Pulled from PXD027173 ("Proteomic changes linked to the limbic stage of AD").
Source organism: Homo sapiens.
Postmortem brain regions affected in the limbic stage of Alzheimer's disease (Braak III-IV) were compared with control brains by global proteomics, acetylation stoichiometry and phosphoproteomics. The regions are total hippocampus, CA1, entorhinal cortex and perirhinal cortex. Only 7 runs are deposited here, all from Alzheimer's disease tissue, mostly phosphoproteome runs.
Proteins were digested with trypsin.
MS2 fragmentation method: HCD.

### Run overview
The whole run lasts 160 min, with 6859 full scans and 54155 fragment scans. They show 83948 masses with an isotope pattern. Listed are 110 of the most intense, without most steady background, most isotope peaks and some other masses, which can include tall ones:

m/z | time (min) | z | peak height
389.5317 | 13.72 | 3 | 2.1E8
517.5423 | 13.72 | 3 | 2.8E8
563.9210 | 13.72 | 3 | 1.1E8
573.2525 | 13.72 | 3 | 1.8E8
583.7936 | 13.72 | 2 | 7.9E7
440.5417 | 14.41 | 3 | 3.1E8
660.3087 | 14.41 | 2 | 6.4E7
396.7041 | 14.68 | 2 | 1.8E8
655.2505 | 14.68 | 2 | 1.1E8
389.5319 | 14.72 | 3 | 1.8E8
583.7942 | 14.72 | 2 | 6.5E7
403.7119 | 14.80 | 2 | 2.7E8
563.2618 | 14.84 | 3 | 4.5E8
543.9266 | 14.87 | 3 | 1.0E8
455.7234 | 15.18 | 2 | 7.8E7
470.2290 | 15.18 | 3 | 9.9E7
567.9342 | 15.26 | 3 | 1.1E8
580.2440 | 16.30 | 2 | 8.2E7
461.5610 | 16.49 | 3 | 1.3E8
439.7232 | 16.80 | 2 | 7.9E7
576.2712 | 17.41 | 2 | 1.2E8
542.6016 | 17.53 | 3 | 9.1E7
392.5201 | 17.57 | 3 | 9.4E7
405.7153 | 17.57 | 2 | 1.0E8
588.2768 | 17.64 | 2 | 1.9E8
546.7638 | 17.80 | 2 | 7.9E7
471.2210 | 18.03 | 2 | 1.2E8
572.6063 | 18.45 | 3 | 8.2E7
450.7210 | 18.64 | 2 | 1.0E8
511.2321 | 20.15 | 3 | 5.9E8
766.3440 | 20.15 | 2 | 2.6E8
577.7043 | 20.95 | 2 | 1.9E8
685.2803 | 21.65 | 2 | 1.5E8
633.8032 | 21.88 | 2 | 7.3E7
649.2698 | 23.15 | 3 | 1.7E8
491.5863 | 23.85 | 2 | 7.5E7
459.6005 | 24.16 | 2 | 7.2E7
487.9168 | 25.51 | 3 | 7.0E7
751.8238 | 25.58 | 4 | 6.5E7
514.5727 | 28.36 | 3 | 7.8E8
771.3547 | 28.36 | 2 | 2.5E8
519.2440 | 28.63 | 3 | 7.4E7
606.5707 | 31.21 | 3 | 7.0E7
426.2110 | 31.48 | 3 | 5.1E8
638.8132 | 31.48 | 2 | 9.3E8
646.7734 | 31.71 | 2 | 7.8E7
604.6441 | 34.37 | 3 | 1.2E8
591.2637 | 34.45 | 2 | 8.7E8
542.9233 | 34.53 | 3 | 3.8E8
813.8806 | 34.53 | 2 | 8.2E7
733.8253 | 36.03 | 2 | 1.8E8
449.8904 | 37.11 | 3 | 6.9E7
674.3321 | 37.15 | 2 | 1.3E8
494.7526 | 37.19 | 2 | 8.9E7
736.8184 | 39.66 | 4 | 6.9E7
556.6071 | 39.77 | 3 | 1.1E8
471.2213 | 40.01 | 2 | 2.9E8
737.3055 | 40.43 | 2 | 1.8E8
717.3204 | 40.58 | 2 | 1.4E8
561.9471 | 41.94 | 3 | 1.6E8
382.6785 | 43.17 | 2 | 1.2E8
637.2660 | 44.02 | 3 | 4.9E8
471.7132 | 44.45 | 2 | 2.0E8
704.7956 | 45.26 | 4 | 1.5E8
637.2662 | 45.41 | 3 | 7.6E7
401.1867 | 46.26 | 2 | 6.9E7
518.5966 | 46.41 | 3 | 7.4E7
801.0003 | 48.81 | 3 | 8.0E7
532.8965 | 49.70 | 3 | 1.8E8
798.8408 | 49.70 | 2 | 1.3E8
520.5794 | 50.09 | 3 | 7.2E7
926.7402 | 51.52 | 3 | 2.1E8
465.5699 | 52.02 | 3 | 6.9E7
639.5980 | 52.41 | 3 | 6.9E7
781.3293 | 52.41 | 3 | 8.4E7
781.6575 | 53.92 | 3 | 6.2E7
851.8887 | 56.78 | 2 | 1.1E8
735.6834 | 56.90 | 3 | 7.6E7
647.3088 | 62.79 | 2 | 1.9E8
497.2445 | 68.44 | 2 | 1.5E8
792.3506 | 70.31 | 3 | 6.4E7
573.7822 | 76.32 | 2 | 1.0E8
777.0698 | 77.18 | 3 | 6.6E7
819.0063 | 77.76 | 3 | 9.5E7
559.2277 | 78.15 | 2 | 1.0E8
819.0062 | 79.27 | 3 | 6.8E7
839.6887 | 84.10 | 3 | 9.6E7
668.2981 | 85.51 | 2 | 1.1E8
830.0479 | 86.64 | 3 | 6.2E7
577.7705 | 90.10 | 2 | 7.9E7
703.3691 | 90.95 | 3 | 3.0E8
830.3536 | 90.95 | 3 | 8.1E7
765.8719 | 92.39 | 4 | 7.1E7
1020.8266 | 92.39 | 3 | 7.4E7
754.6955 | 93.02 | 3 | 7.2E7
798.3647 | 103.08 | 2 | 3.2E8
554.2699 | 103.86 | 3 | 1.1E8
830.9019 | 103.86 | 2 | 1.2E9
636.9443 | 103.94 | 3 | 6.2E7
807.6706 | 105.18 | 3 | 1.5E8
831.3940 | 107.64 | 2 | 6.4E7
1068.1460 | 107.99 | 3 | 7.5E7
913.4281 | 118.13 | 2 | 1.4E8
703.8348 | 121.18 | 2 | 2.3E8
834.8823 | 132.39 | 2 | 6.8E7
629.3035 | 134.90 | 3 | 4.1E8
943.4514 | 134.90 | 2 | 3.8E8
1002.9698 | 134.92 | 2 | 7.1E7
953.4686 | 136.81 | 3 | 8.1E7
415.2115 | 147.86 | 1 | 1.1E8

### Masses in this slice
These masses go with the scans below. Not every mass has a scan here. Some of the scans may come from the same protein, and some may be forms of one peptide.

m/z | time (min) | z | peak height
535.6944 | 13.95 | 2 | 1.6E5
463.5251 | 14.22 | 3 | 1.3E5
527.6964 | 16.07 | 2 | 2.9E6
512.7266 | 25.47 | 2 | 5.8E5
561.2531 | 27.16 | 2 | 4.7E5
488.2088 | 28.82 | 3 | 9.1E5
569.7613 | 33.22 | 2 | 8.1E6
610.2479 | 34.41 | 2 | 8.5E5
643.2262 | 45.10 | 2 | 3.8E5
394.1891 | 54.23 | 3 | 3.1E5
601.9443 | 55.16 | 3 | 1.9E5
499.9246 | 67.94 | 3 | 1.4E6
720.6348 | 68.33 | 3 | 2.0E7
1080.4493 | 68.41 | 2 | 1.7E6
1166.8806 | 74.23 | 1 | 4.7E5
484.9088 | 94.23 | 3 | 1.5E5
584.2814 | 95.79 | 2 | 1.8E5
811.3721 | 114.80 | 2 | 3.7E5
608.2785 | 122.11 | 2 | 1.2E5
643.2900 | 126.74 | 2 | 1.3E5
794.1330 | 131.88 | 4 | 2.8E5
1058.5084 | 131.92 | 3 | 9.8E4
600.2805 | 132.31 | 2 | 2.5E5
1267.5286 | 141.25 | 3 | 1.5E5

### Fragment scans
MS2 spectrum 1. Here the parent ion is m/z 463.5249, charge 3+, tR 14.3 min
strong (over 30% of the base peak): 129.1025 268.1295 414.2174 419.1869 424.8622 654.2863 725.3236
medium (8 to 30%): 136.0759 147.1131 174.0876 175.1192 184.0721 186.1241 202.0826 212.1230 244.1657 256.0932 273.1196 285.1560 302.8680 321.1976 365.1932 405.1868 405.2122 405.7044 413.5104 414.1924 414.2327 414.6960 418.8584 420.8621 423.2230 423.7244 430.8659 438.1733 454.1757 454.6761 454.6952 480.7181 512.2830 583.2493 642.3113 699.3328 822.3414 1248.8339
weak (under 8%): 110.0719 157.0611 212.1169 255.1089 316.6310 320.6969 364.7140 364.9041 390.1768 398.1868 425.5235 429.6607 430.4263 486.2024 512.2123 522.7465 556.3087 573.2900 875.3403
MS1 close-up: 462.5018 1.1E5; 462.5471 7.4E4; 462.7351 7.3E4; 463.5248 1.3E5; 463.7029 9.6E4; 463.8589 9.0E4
Fragment assignments: y1+ 147.1131, y8++ 512.2123, b5++ 316.6310, b7+ 875.3403, b7++ 438.1733, y1-H2O+ 129.1025, b7-NH3++ 429.6607, b8-NH3++ 486.2024, prec-H3PO4+++ 430.8659, immonium H 110.0719
Peptide candidates:
* NNHHEENISS(+79.97)K 75%
* NNHHEENIS(+79.97)SK 15%
Same sequence; the site is what is uncertain.
Source protein: Spectrin alpha chain, non-erythrocytic 1 (SPTAN1, Q13813)

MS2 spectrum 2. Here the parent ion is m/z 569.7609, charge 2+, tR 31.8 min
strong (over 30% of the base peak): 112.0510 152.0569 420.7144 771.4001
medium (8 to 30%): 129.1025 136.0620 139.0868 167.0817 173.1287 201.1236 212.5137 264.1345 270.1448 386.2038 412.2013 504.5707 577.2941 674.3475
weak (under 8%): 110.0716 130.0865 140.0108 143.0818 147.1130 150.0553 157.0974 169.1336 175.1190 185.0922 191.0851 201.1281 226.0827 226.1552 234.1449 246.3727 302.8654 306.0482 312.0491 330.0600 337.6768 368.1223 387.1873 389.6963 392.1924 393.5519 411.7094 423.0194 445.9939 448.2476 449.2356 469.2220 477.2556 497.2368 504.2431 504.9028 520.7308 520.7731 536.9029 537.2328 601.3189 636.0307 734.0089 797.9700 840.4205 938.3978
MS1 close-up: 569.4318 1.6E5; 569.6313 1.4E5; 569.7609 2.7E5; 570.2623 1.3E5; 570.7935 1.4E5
Fragment assignments: y1+ 147.1130, y2+ 234.1449, y4+ 449.2356, y5+ 577.2941, y6+ 674.3475, y6++ 337.6768, y7+ 771.4001, y7++ 386.2038, y8+ 938.3978, b2+ 201.1236, b3+ 368.1223, y1-H2O+ 129.1025, y1-NH3+ 130.0865, y8-H3PO4+ 840.4205, y8-H3PO4++ 420.7144, y9-H3PO4++ 477.2556, b3-H3PO4+ 270.1448, a2+ 173.1287, prec-H3PO4++ 520.7731
Peptide candidates:
* SLS(+79.97)PPQSQSK 99%
Source protein: BAR/IMD domain-containing adapter protein 2 (BAIAP2, Q9UQB8)

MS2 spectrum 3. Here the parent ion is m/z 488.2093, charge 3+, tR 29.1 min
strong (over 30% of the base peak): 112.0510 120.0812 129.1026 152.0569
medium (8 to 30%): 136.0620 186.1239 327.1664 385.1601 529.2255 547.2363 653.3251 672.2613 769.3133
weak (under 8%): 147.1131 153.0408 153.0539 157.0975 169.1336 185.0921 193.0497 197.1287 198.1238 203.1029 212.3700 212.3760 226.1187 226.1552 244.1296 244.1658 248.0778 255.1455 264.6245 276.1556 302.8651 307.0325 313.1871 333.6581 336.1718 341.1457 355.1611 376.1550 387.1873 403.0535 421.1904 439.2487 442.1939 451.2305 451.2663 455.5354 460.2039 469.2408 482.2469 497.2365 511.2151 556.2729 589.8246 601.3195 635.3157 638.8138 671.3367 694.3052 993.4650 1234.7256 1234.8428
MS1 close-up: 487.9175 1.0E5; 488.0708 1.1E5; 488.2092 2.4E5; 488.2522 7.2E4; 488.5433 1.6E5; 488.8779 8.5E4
Fragment assignments: y2+ 203.1029, y6+ 672.2613, y7+ 769.3133, y7++ 385.1601, b2+ 244.1296, b4+ 460.2039, b5+ 547.2363, b6+ 694.3052, y2-H2O+ 185.0921, y7-H3PO4+ 671.3367, y7-H3PO4++ 336.1718, y7-H2O++ 376.1550, b2-H2O+ 226.1187, b3-H2O+ 355.1611, b4-H2O+ 442.1939, b5-H2O+ 529.2255, int. PSK 313.1871, immonium F 120.0812
Peptide candidates:
* DKESSFPSKSS(+79.97)PS 75%
* DKESSFPSKS(+79.97)SPS 15%
* DKESSFPS(+79.97)KSSPS 5%
Same sequence; the site is what is uncertain.
Source protein: Sodium-driven chloride bicarbonate exchanger (SLC4A10, Q6U841)

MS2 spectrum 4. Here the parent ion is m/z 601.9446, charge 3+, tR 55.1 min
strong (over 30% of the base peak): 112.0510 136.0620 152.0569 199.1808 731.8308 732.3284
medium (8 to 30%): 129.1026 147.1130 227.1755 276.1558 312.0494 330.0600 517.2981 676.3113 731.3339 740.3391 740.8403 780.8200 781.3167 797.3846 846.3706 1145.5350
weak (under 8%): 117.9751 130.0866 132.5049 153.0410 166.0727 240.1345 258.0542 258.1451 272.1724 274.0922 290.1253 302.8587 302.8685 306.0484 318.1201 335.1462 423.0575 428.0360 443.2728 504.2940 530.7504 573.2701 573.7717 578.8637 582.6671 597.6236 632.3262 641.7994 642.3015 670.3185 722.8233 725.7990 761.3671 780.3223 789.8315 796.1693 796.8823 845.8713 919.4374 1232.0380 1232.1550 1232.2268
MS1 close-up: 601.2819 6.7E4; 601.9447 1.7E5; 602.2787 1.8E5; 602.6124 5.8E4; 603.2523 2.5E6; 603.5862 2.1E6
Fragment assignments: y1+ 147.1130, y2+ 276.1558, y4+ 517.2981, y5+ 632.3262, y6+ 761.3671, y8+ 919.4374, y10+ 1145.5350, y10++ 573.2701, y11++ 641.7994, y14++ 845.8713, b2+ 227.1755, y1-H2O+ 129.1026, y1-NH3+ 130.0866, y2-H2O+ 258.1451, y12-H3PO4++ 676.3113, y13-H3PO4++ 740.3391, y13-H2O++ 780.3223, y13-NH3++ 780.8200, y14-H3PO4++ 796.8823, a2+ 199.1808, y10++ iso1 573.7717, y11++ iso1 642.3015, y13-H3PO4++ iso1 740.8403, y13-NH3++ iso1 781.3167, y14-H3PO4++ iso1 797.3846, y14++ iso1 846.3706
Peptide candidates:
* LIQS(+79.97)HPESAEDLQEK 99%
Source protein: Spectrin alpha chain, non-erythrocytic 1 (SPTAN1, Q13813)

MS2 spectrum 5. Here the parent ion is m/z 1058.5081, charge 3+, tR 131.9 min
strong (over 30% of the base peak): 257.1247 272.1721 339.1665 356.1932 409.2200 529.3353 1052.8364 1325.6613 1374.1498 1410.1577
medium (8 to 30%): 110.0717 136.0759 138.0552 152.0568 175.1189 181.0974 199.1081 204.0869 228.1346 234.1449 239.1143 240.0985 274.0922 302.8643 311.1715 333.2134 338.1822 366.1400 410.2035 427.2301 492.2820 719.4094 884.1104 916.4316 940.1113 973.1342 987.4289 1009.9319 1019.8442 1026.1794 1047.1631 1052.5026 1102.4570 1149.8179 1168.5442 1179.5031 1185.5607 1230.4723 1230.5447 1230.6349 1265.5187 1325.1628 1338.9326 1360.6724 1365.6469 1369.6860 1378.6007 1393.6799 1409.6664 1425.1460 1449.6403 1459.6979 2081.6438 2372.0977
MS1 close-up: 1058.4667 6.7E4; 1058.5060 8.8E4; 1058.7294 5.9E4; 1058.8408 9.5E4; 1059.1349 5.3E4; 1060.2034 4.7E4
Fragment assignments: y1+ 175.1189, y2+ 272.1721, y7+ 987.4289, y8+ 1102.4570, y9+ 1265.5187, y10+ 1378.6007, y11+ 1449.6403, y23++ 1374.1498, y24++ 1409.6664, y24+++ 940.1113, y25+++ 973.1342, b2+ 257.1247, b3+ 356.1932, b4+ 427.2301, y23-H3PO4++ 1325.1628, y24-H3PO4++ 1360.6724, b2-H2O+ 239.1143, b2-NH3+ 240.0985, b3-H2O+ 338.1822, b3-NH3+ 339.1665, b4-H2O+ 409.2200, b4-NH3+ 410.2035, prec-H2O+++ 1052.5026, prec-NH3+++ 1052.8364, int. PT-H2O 181.0974, int. PT 199.1081, int. QV 228.1346, immonium Y 136.0759, y23-H3PO4++ iso1 1325.6613, y24++ iso1 1410.1577
Peptide candidates:
* QQVAPTDDETGKELVLALYDYQEKS(+79.97)PR 85%
* QQVAPTDDETGKELVLALYDY(+79.97)QEKSPR 5%
Same sequence; the site is what is uncertain.
Source protein: Spectrin alpha chain, non-erythrocytic 1 (SPTAN1, Q13813)

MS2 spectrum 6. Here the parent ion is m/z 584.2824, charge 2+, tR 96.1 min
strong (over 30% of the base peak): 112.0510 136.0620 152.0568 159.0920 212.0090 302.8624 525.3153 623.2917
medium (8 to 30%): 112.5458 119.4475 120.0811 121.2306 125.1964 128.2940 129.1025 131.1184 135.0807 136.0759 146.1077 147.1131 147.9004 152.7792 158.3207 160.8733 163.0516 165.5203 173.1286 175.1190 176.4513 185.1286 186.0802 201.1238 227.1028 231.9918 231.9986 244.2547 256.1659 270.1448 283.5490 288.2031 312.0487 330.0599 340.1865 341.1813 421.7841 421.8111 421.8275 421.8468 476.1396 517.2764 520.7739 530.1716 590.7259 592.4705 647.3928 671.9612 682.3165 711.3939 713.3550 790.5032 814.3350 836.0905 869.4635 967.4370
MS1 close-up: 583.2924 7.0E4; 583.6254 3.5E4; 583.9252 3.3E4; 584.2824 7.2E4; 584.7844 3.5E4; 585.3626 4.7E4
Fragment assignments: y1+ 175.1190, y2+ 288.2031, y5+ 623.2917, y8+ 967.4370, b2+ 201.1238, y5-H3PO4+ 525.3153, y6-H3PO4+ 711.3939, y8-H3PO4+ 869.4635, b3-H2O+ 270.1448, b4-H2O+ 341.1813, a2+ 173.1286, immonium W 159.0920
Peptide candidates:
* LSSAWPGT(+79.97)LR 99%
Source protein: Heat shock protein beta-8 (HSPB8, Q9UJY1)

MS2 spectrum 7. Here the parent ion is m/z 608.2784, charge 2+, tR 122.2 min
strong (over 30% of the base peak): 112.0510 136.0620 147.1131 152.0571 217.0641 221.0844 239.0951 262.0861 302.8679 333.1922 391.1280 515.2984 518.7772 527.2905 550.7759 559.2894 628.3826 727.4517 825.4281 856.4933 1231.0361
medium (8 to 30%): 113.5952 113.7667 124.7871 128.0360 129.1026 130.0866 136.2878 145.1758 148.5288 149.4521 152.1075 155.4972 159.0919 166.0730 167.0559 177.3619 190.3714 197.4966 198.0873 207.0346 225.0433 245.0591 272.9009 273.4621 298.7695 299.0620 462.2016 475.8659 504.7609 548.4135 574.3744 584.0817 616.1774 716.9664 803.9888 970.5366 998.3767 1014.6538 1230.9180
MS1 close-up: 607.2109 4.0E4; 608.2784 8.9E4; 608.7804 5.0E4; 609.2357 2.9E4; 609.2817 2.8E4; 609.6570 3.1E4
Fragment assignments: y1+ 147.1131, y2+ 333.1922, y6+ 825.4281, b2+ 262.0861, b3+ 391.1280, y1-H2O+ 129.1026, y1-NH3+ 130.0866, y4-H3PO4+ 515.2984, y5-H3PO4+ 628.3826, y6-H3PO4+ 727.4517, y7-H3PO4+ 856.4933, y8-H3PO4+ 970.5366, b2-CH4SO+ 198.0873, b2-NH3+ 245.0591, prec-H3PO4++ 559.2894, immonium W 159.0919
Peptide candidates:
* M(+15.99)NEVIS(+79.97)LWK 99%
Source protein: Spectrin alpha chain, non-erythrocytic 1 (SPTAN1, Q13813)

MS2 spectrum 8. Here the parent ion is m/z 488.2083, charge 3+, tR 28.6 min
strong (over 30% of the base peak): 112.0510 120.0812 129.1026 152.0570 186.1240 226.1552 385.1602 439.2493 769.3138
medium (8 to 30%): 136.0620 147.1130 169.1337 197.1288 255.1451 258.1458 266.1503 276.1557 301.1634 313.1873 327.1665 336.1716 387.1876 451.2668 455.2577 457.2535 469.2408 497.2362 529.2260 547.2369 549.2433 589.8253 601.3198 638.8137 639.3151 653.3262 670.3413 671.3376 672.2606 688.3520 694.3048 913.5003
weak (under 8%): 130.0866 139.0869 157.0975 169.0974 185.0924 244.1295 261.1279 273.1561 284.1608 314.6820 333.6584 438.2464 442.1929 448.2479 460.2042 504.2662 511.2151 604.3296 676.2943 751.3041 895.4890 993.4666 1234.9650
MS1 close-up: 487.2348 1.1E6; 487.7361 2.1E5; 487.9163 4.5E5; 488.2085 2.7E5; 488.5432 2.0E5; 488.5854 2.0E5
Fragment assignments: y6+ 672.2606, y7+ 769.3138, y7++ 385.1602, b2+ 244.1295, b4+ 460.2042, b5+ 547.2369, b6+ 694.3048, y2-H2O+ 185.0924, y7-H3PO4+ 671.3376, y7-H2O+ 751.3041, y7-H3PO4++ 336.1716, b4-H2O+ 442.1929, b5-H2O+ 529.2260, b6-H2O+ 676.2943, int. PSK 313.1873, immonium F 120.0812
Peptide candidates:
* DKESSFPSKSS(+79.97)PS 40%
* DKESSFPSKSSPS(+79.97) 30%
* DKESSFPSKS(+79.97)SPS 10%
Same sequence; the site is what is uncertain.
Source protein: Sodium-driven chloride bicarbonate exchanger (SLC4A10, Q6U841)

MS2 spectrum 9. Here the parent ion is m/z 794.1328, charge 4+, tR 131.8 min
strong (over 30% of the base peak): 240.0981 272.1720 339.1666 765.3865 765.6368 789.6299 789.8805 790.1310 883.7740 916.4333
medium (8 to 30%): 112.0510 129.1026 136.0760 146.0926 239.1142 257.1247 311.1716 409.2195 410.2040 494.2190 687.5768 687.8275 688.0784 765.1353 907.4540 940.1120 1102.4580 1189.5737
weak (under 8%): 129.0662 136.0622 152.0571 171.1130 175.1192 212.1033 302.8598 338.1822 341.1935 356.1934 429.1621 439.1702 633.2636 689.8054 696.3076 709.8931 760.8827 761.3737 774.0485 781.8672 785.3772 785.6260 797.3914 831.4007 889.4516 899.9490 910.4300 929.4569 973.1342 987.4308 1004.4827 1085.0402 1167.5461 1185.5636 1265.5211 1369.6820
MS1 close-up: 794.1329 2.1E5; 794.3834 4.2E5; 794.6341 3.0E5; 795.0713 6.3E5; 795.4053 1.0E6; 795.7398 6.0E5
The same neutral mass as scan 5, in a different charge state and at about the same time. The peaks in common include scan 5's b3+, y1+, y2+, y7+, y8+, y9+, y24+++ and y25+++.
Fragment assignments: y1+ 175.1192, y2+ 272.1720, y3+ 439.1702, y5+ 696.3076, y7+ 987.4308, y7++ 494.2190, y8+ 1102.4580, y9+ 1265.5211, y9++ 633.2636, y10++ 689.8054, y12++ 781.8672, y13++ 831.4007, y23+++ 916.4333, y24+++ 940.1120, y25+++ 973.1342, b2+ 257.1247, b3+ 356.1934, y3-H3PO4+ 341.1935, y7-H3PO4+ 889.4516, y8-H3PO4+ 1004.4827, y9-H3PO4+ 1167.5461, b2-H2O+ 239.1142, b2-NH3+ 240.0981, b3-H2O+ 338.1822, b3-NH3+ 339.1666, b4-H2O+ 409.2195, b4-NH3+ 410.2040, b15-H2O++ 797.3914, b20-H2O++ 1085.0402, prec-H2O++++ 789.6299, prec-NH3++++ 789.8805, int. VA 171.1130, int. PTDD 429.1621, immonium Y 136.0760, prec-NH3++++ iso1 790.1310
Peptide candidates:
* QQVAPTDDETGKELVLALYDYQEKS(+79.97)PR 99%
Source protein: Spectrin alpha chain, non-erythrocytic 1 (SPTAN1, Q13813)

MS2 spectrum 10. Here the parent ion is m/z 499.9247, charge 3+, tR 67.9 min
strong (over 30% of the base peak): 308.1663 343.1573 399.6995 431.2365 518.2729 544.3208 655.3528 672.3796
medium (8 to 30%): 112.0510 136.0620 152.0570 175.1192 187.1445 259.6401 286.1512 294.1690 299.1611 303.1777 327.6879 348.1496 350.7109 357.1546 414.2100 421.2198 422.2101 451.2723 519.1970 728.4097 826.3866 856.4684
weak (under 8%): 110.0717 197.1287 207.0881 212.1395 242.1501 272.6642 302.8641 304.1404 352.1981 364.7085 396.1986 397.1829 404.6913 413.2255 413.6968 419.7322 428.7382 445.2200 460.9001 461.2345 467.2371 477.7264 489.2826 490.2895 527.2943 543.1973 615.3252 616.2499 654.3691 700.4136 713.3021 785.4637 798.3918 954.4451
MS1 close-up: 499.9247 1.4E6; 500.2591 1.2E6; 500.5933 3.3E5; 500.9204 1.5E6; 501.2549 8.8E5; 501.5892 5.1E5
Fragment assignments: y1+ 175.1192, y2+ 303.1777, y3+ 431.2365, y4+ 544.3208, y4++ 272.6642, y5+ 672.3796, y6+ 785.4637, y8++ 490.2895, b3+ 352.1981, b4+ 519.1970, b5+ 616.2499, b6+ 713.3021, b6++ 357.1546, b7+ 826.3866, b7++ 413.6968, b8+ 954.4451, b8++ 477.7264, y2-NH3+ 286.1512, y3-H2O+ 413.2255, y3-NH3+ 414.2100, y4-NH3+ 527.2943, y5-NH3+ 655.3528, b2-H2O+ 197.1287, b4-H3PO4+ 421.2198, b5-H3PO4+ 518.2729, b5-H3PO4++ 259.6401, b6-H3PO4+ 615.3252, b6-H3PO4++ 308.1663, b6-H2O++ 348.1496, b7-H3PO4+ 728.4097, b7-H3PO4++ 364.7085, b7-H2O++ 404.6913, b8-H3PO4+ 856.4684, b8-H3PO4++ 428.7382, a2+ 187.1445, a7+ 798.3918, int. LQ 242.1501, immonium H 110.0717
Peptide candidates:
* TLHS(+79.97)PPLQLQQR 95%
Source protein: Inositol hexakisphosphate and diphosphoinositol-pentakisphosphate kinase 1 (PPIP5K1, Q6PFW1)

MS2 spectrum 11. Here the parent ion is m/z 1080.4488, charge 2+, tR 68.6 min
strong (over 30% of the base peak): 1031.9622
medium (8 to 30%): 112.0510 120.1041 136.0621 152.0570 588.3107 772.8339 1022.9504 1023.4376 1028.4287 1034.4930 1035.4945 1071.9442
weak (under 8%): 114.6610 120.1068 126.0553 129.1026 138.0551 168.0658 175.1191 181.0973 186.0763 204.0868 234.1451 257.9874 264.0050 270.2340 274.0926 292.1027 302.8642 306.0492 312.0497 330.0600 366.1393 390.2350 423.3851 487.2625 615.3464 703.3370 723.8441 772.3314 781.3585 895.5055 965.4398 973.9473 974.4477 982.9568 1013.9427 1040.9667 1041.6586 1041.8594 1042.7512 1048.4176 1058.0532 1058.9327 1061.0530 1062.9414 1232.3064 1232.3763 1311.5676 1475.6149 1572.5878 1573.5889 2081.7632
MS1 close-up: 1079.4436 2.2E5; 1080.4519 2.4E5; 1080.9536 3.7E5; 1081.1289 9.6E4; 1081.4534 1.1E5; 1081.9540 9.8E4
Fragment assignments: y1+ 175.1191, y4+ 487.2625, y5+ 588.3107, y6+ 703.3370, y9+ 1034.4930, y13++ 772.3314, b14+ 1572.5878, y18-H3PO4++ 973.9473, b10-H3PO4+ 1028.4287, prec-NH3++ 1071.9442, y18-H3PO4++ iso1 974.4477
Peptide candidates:
* DSGLEDGRES(+79.97)PSFDTPSQR 90%
Source protein: Sodium-driven chloride bicarbonate exchanger (SLC4A10, Q6U841)

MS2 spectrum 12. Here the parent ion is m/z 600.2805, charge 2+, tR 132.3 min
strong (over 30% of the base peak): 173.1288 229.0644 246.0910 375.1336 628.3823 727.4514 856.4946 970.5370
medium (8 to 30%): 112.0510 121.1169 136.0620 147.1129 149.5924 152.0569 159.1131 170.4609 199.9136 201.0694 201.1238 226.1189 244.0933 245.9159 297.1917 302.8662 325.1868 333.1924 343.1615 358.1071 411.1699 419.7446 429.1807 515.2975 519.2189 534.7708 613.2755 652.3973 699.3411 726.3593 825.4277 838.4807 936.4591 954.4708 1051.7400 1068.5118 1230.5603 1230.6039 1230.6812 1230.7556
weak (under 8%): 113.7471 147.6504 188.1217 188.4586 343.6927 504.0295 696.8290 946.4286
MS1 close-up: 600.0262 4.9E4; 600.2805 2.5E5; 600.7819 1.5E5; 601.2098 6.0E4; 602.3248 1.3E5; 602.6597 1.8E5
Compared with scan 7, this peptide measures about 16.00 Da lighter. Recurring here: scan 7's y1+, y2+ and y6+. Shifted by that mass: scan 7's b2+ to 246.0910, b3+ to 375.1336.
Fragment assignments: y1+ 147.1129, y2+ 333.1924, y4+ 613.2755, y5+ 726.3593, y6+ 825.4277, y7+ 954.4708, y8+ 1068.5118, b2+ 246.0910, b3+ 375.1336, y4-H3PO4+ 515.2975, y5-H3PO4+ 628.3823, y6-H3PO4+ 727.4514, y7-H3PO4+ 856.4946, y7-H2O+ 936.4591, y8-H3PO4+ 970.5370, b2-NH3+ 229.0644, b3-NH3+ 358.1071, int. NE 244.0933, int. NEV 343.1615
Peptide candidates:
* MNEVIS(+79.97)LWK 99%
Source protein: Spectrin alpha chain, non-erythrocytic 1 (SPTAN1, Q13813)

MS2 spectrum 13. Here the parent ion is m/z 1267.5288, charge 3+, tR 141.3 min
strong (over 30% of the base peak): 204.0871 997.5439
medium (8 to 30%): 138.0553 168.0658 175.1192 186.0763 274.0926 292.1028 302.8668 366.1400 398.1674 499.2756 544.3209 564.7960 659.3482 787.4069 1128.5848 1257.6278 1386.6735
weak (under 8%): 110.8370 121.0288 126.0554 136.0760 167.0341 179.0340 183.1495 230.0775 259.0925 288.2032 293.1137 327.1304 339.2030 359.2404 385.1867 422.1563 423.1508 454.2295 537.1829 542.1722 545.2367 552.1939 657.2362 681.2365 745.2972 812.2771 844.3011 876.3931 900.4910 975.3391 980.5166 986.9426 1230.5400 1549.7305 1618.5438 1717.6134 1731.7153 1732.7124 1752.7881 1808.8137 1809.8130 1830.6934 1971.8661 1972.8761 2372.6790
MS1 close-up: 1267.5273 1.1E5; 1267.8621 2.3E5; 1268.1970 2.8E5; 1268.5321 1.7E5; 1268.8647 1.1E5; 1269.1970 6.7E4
Fragment assignments: y1+ 175.1192, y2+ 288.2032, y3+ 359.2404, y5+ 544.3209, y6+ 659.3482, y7+ 787.4069, y8+ 900.4910, y9+ 997.5439, y9++ 499.2756, y10+ 1128.5848, y10++ 564.7960, y11+ 1257.6278, y12+ 1386.6735, y13+ 1549.7305, y16+ 1808.8137, y17+ 1971.8661, b2+ 230.0775, b3+ 327.1304, b4+ 398.1674, b5+ 545.2367, b8+ 876.3931, y9-NH3+ 980.5166, b7-H2O+ 745.2972, b16-H3PO4+ 1731.7153, int. EE 259.0925, int. YE 293.1137, int. PLQ 339.2030, int. YEE 422.1563, int. YGSD 423.1508, int. PLQN(+0.98) 454.2295, int. DYEE 537.1829, immonium Y 136.0760, b16-H3PO4+ iso1 1732.7124, y16+ iso1 1809.8130, y17+ iso1 1972.8761
Peptide candidates:
* DNPAFSMLNDS(+79.97)DDDVIYGSDYEEMPLQN(+0.98)GQAIR 90%
Source protein: Isoform 1 of Transmembrane protein 181 (TMEM181, Q9P2C4-1) (or a close relative)

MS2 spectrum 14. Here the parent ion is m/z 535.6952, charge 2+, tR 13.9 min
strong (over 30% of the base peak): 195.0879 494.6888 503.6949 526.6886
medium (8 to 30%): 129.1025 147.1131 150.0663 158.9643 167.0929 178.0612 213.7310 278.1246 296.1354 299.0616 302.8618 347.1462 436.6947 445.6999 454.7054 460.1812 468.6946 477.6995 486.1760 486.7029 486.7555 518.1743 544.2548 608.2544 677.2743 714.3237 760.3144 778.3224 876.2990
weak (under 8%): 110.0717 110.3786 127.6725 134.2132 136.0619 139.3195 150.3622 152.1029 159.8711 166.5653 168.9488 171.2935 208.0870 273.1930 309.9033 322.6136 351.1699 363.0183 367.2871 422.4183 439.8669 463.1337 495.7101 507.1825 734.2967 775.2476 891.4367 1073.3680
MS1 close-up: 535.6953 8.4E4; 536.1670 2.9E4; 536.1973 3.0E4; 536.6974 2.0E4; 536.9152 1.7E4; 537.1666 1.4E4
Fragment assignments: y1+ 147.1131, y3+ 351.1699, y5+ 608.2544, y6+ 775.2476, y7+ 876.2990, y8++ 507.1825, b2+ 195.0879, b3+ 296.1354, b4+ 463.1337, y1-H2O+ 129.1025, y5-CH4SO+ 544.2548, y6-H3PO4+ 677.2743, y7-H3PO4+ 778.3224, b3-H2O+ 278.1246, a2+ 167.0929, prec-H3PO4++ 486.7029, prec-CH4SO++ 503.6949, prec-H2O++ 526.6886, immonium H 110.0717
Peptide candidates:
* GHTS(+79.97)PC(+57.02)GM(+15.99)K 99%
Source protein: Sodium-driven chloride bicarbonate exchanger (SLC4A10, Q6U841)

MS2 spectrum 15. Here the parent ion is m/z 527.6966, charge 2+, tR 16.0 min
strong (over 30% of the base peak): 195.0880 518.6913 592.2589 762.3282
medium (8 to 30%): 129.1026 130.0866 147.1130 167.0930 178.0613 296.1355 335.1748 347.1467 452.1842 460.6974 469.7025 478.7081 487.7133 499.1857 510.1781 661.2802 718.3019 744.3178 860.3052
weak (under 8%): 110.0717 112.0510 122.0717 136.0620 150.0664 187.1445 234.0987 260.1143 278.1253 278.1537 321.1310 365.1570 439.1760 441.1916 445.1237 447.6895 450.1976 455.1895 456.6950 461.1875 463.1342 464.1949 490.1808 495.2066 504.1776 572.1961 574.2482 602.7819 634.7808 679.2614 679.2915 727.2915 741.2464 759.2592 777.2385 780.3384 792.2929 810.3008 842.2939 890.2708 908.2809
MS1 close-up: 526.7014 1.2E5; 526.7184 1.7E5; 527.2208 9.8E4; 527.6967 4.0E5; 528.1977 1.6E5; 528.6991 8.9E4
Relative to scan 14, this peptide measures about 16.00 Da lighter. Recurring here: scan 14's b2+, b3+, b4+ and y1+. Shifted by that mass, divided by the ion's charge: scan 14's y3+ to 335.1748, y5+ to 592.2589, y6+ to 759.2592, y7+ to 860.3052, y8++ to 499.1857.
Fragment assignments: y1+ 147.1130, y2+ 278.1537, y3+ 335.1748, y4+ 495.2066, y5+ 592.2589, y6+ 759.2592, y7+ 860.3052, y8++ 499.1857, b2+ 195.0880, b3+ 296.1355, b4+ 463.1342, b7+ 777.2385, b8+ 908.2809, y1-H2O+ 129.1026, y1-NH3+ 130.0866, y6-H3PO4+ 661.2802, y6-H2O+ 741.2464, y7-H3PO4+ 762.3282, y7-H2O+ 842.2939, y8-H3PO4++ 450.1976, y8-H2O++ 490.1808, b3-H2O+ 278.1253, b4-H3PO4+ 365.1570, b4-H2O+ 445.1237, b7-H3PO4+ 679.2614, b8-H3PO4+ 810.3008, b8-H2O+ 890.2708, a2+ 167.0930, prec-H3PO4++ 478.7081, prec-H2O++ 518.6913, immonium H 110.0717
Peptide candidates:
* GHTS(+79.97)PC(+57.02)GMK 99%
Source protein: Sodium-driven chloride bicarbonate exchanger (SLC4A10, Q6U841)

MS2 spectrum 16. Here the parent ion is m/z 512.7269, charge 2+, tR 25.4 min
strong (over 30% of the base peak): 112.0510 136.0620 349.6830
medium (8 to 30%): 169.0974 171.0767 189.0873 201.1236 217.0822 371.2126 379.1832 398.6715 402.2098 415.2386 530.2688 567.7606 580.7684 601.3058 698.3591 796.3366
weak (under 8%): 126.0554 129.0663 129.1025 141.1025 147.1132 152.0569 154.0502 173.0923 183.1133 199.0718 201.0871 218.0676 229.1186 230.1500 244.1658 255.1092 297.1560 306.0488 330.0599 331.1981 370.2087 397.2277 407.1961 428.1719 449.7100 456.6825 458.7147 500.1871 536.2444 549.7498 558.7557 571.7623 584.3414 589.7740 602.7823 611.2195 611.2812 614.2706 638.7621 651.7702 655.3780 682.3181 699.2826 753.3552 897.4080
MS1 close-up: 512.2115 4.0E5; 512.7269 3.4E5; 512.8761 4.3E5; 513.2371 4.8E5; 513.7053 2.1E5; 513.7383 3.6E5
Fragment assignments: y4+ 500.1871, y6+ 699.2826, y7+ 796.3366, y7++ 398.6715, b2+ 229.1186, y4-H3PO4+ 402.2098, y5-H3PO4+ 530.2688, y5-NH3+ 611.2195, y6-H3PO4+ 601.3058, y7-H3PO4+ 698.3591, y7-H3PO4++ 349.6830, y8-H3PO4++ 407.1961, a2+ 201.1236, int. PAQ 297.1560
Peptide candidates:
* LDPAQS(+79.97)ASR 55%
* LDPAQSAS(+79.97)R 45%
Same sequence; the site is what is uncertain.
Source protein: Spectrin alpha chain, non-erythrocytic 1 (SPTAN1, Q13813)

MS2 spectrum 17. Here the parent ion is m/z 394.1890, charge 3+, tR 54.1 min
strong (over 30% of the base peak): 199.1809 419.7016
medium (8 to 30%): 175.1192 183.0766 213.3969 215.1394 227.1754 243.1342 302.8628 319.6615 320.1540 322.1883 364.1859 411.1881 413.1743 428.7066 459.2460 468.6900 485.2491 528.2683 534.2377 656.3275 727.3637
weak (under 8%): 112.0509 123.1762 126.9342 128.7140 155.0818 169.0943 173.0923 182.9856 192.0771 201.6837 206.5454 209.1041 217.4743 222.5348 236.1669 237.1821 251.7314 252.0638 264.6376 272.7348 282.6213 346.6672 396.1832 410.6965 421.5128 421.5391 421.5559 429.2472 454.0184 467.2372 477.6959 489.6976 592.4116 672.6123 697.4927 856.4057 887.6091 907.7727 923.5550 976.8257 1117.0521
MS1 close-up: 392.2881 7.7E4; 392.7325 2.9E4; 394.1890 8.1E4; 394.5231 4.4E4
Fragment assignments: y1+ 175.1192, y2+ 322.1883, y3+ 459.2460, y6++ 413.1743, y7++ 477.6959, y8++ 534.2377, b2+ 227.1754, y4-H3PO4+ 528.2683, y4-H3PO4++ 264.6376, y5-H3PO4+ 656.3275, y6-H3PO4+ 727.3637, y6-H3PO4++ 364.1859, y7-H3PO4+ 856.4057, y7-H3PO4++ 428.7066, y7-H2O++ 468.6900, y8-H3PO4++ 485.2491, a2+ 199.1809, int. LE-CO 215.1394, int. LE 243.1342
Peptide candidates:
* LLEAQS(+79.97)HFR 99%
Source protein: Spectrin alpha chain, non-erythrocytic 1 (SPTAN1, Q13813)

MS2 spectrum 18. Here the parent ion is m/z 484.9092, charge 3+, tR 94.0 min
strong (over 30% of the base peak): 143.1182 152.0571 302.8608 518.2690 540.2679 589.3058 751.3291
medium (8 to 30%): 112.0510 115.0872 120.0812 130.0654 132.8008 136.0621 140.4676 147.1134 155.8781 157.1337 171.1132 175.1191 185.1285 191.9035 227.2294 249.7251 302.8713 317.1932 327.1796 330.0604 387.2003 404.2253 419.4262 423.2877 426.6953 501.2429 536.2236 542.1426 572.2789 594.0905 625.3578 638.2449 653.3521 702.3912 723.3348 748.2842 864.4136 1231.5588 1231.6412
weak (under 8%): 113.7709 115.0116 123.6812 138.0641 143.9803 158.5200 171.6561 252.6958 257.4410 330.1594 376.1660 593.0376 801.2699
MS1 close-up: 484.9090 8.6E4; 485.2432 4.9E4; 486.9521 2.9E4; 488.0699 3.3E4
Fragment assignments: y1+ 175.1191, y3+ 317.1932, y4+ 404.2253, y5+ 518.2690, y6+ 589.3058, y7+ 702.3912, b4+ 638.2449, b5+ 751.3291, b5++ 376.1660, b6+ 864.4136, y4-NH3+ 387.2003, y5-NH3+ 501.2429, y6-NH3+ 572.2789, b4-H3PO4+ 540.2679, b5-H3PO4+ 653.3521, b5-H3PO4++ 327.1796, a5+ 723.3348, int. LA-CO 157.1337, int. LA 185.1285
Peptide candidates:
* RWS(+79.97)QLLANSAAR 99%
Source protein: Spectrin alpha chain, non-erythrocytic 1 (SPTAN1, Q13813)

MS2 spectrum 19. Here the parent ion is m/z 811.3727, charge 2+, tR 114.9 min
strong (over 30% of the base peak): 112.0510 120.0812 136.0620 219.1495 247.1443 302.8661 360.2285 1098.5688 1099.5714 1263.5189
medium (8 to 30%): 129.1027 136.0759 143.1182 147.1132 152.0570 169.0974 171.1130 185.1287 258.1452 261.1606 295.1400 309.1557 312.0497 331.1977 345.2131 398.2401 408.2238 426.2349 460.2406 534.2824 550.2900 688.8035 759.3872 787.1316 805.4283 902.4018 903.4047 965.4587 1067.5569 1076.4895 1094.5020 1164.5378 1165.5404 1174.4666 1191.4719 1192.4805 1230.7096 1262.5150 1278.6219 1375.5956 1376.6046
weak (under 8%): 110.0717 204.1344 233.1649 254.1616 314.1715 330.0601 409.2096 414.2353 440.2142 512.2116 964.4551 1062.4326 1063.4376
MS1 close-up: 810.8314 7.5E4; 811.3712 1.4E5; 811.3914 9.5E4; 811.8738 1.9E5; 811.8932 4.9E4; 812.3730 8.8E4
Fragment assignments: y1+ 147.1132, y3+ 345.2131, y4+ 512.2116, y7+ 902.4018, y8+ 1062.4326, y9+ 1191.4719, y10+ 1262.5150, y11+ 1375.5956, b2+ 247.1443, b3+ 360.2285, y1-H2O+ 129.1027, y4-H3PO4+ 414.2353, y8-H3PO4+ 964.4551, y10-H3PO4+ 1164.5378, a2+ 219.1495, int. LAE 314.1715, immonium F 120.0812, immonium Y 136.0759, y7+ iso1 903.4047, y8+ iso1 1063.4376
Peptide candidates:
* VFLAEC(+57.02)YNLS(+79.97)PTK 98%
Source protein: NT-3 growth factor receptor (NTRK3, Q16288)

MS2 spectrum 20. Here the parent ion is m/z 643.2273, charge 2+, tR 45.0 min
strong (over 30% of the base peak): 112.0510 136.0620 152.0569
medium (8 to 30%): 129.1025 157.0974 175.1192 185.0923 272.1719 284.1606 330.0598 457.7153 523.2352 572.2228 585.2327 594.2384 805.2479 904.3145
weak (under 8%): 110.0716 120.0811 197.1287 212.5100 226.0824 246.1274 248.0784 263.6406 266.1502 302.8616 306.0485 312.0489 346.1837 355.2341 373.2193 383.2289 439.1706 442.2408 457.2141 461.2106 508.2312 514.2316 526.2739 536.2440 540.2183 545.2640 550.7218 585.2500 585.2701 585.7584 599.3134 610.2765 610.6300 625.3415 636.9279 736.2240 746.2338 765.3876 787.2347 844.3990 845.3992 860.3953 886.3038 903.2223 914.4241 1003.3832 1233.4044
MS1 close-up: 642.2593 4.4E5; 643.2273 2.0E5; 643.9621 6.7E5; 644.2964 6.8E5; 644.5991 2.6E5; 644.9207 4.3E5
Fragment assignments: no assignments
Peptide candidates: no confident match

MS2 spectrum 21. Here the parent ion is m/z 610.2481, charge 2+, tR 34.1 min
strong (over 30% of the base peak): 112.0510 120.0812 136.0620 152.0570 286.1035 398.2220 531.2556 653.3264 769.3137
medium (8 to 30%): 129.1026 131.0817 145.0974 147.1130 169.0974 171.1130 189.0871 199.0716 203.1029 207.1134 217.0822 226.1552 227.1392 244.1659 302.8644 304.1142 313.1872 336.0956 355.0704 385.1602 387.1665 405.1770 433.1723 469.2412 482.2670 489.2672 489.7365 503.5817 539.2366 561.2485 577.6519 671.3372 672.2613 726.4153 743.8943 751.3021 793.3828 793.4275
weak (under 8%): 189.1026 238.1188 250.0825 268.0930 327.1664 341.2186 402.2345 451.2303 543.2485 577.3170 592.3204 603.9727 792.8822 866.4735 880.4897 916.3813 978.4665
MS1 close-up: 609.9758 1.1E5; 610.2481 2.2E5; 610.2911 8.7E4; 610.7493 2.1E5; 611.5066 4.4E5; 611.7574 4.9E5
Fragment assignments: y2+ 203.1029, y6+ 672.2613, y7+ 769.3137, y7++ 385.1602, y8+ 916.3813, b2+ 217.0822, b3+ 304.1142, y7-H3PO4+ 671.3372, y7-H2O+ 751.3021, b2-H2O+ 199.0716, b3-H2O+ 286.1035, b4-H2O+ 433.1723, a2+ 189.0871, int. PSK 313.1872, immonium F 120.0812
Peptide candidates:
* ESSFPSKSS(+79.97)PS 80%
* ESSFPSKS(+79.97)SPS 10%
Same sequence; the site is what is uncertain.
Source protein: Sodium-driven chloride bicarbonate exchanger (SLC4A10, Q6U841)

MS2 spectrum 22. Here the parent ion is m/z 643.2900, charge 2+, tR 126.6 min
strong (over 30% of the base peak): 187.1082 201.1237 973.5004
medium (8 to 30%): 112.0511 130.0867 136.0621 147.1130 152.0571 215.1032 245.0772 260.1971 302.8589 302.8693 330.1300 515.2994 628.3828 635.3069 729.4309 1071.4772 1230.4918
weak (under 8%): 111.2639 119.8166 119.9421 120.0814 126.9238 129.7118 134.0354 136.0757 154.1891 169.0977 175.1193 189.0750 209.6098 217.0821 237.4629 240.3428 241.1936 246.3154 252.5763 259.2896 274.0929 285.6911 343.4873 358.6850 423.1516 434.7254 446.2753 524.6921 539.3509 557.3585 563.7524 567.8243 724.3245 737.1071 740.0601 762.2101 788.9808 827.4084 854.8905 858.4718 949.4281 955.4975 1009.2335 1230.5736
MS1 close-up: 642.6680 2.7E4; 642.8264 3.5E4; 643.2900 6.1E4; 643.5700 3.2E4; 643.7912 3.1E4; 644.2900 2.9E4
Fragment assignments: y1+ 147.1130, y2+ 260.1971, y3+ 446.2753, y6+ 827.4084, y8+ 1071.4772, b2+ 215.1032, b3+ 330.1300, y1-NH3+ 130.0867, y4-H3PO4+ 515.2994, y5-H3PO4+ 628.3828, y6-H3PO4+ 729.4309, y7-H3PO4+ 858.4718, y8-H3PO4+ 973.5004, a2+ 187.1082, int. DE-CO 217.0821, int. DE 245.0772
Peptide candidates:
* DVDETIS(+79.97)WIK 98%
Source protein: Spectrin alpha chain, non-erythrocytic 1 (SPTAN1, Q13813)

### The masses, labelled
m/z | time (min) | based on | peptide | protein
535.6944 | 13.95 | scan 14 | GHTS(+79.97)PC(+57.02)GM(+15.99)K | SLC4A10
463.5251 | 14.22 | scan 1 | NNHHEENISS(+79.97)K (site uncertain) | SPTAN1
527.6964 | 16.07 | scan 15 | GHTS(+79.97)PC(+57.02)GMK | SLC4A10
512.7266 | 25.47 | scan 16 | LDPAQS(+79.97)ASR (site uncertain) | SPTAN1
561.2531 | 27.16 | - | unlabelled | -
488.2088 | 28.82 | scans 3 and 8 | DKESSFPSKSS(+79.97)PS (site uncertain) | SLC4A10
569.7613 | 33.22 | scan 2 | SLS(+79.97)PPQSQSK | BAIAP2
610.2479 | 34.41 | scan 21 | ESSFPSKSS(+79.97)PS (site uncertain) | SLC4A10
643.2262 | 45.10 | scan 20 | unlabelled | -
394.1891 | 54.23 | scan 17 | LLEAQS(+79.97)HFR | SPTAN1
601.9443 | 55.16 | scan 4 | LIQS(+79.97)HPESAEDLQEK | SPTAN1
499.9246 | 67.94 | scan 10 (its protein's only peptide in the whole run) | TLHS(+79.97)PPLQLQQR | PPIP5K1 (rests on one peptide)
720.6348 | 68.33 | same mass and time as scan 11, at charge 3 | DSGLEDGRES(+79.97)PSFDTPSQR | SLC4A10
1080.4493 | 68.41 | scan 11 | DSGLEDGRES(+79.97)PSFDTPSQR | SLC4A10
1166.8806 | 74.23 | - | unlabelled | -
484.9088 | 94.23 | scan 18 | RWS(+79.97)QLLANSAAR | SPTAN1
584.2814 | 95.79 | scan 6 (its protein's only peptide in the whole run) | LSSAWPGT(+79.97)LR | HSPB8 (rests on one peptide)
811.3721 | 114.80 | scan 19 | VFLAEC(+57.02)YNLS(+79.97)PTK | NTRK3
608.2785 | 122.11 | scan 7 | M(+15.99)NEVIS(+79.97)LWK | SPTAN1
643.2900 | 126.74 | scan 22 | DVDETIS(+79.97)WIK | SPTAN1
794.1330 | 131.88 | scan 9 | QQVAPTDDETGKELVLALYDYQEKS(+79.97)PR | SPTAN1
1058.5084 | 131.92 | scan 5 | QQVAPTDDETGKELVLALYDYQEKS(+79.97)PR (site uncertain) | SPTAN1
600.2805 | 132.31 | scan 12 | MNEVIS(+79.97)LWK | SPTAN1
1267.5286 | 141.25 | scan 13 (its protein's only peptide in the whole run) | DNPAFSMLNDS(+79.97)DDDVIYGSDYEEMPLQN(+0.98)GQAIR | TMEM181 (or a close relative) (rests on one peptide)

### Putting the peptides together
- Scans 1, 4, 5, 7, 9, 12, 16, 17, 18 and 22: 8 peptides of Spectrin alpha chain, non-erythrocytic 1 (SPTAN1, Q13813). These scans cover residues 263-272, 653-661, 958-984, 1024-1032, 1299-1313, 1940-1950, 2064-2075 and 2079-2087 of its 2472 residues.
- Scans 3, 8, 11, 14, 15 and 21: 4 peptides of Sodium-driven chloride bicarbonate exchanger (SLC4A10, Q6U841). These scans cover residues 80-98, 294-302 and 1106-1118 of its 1118 residues.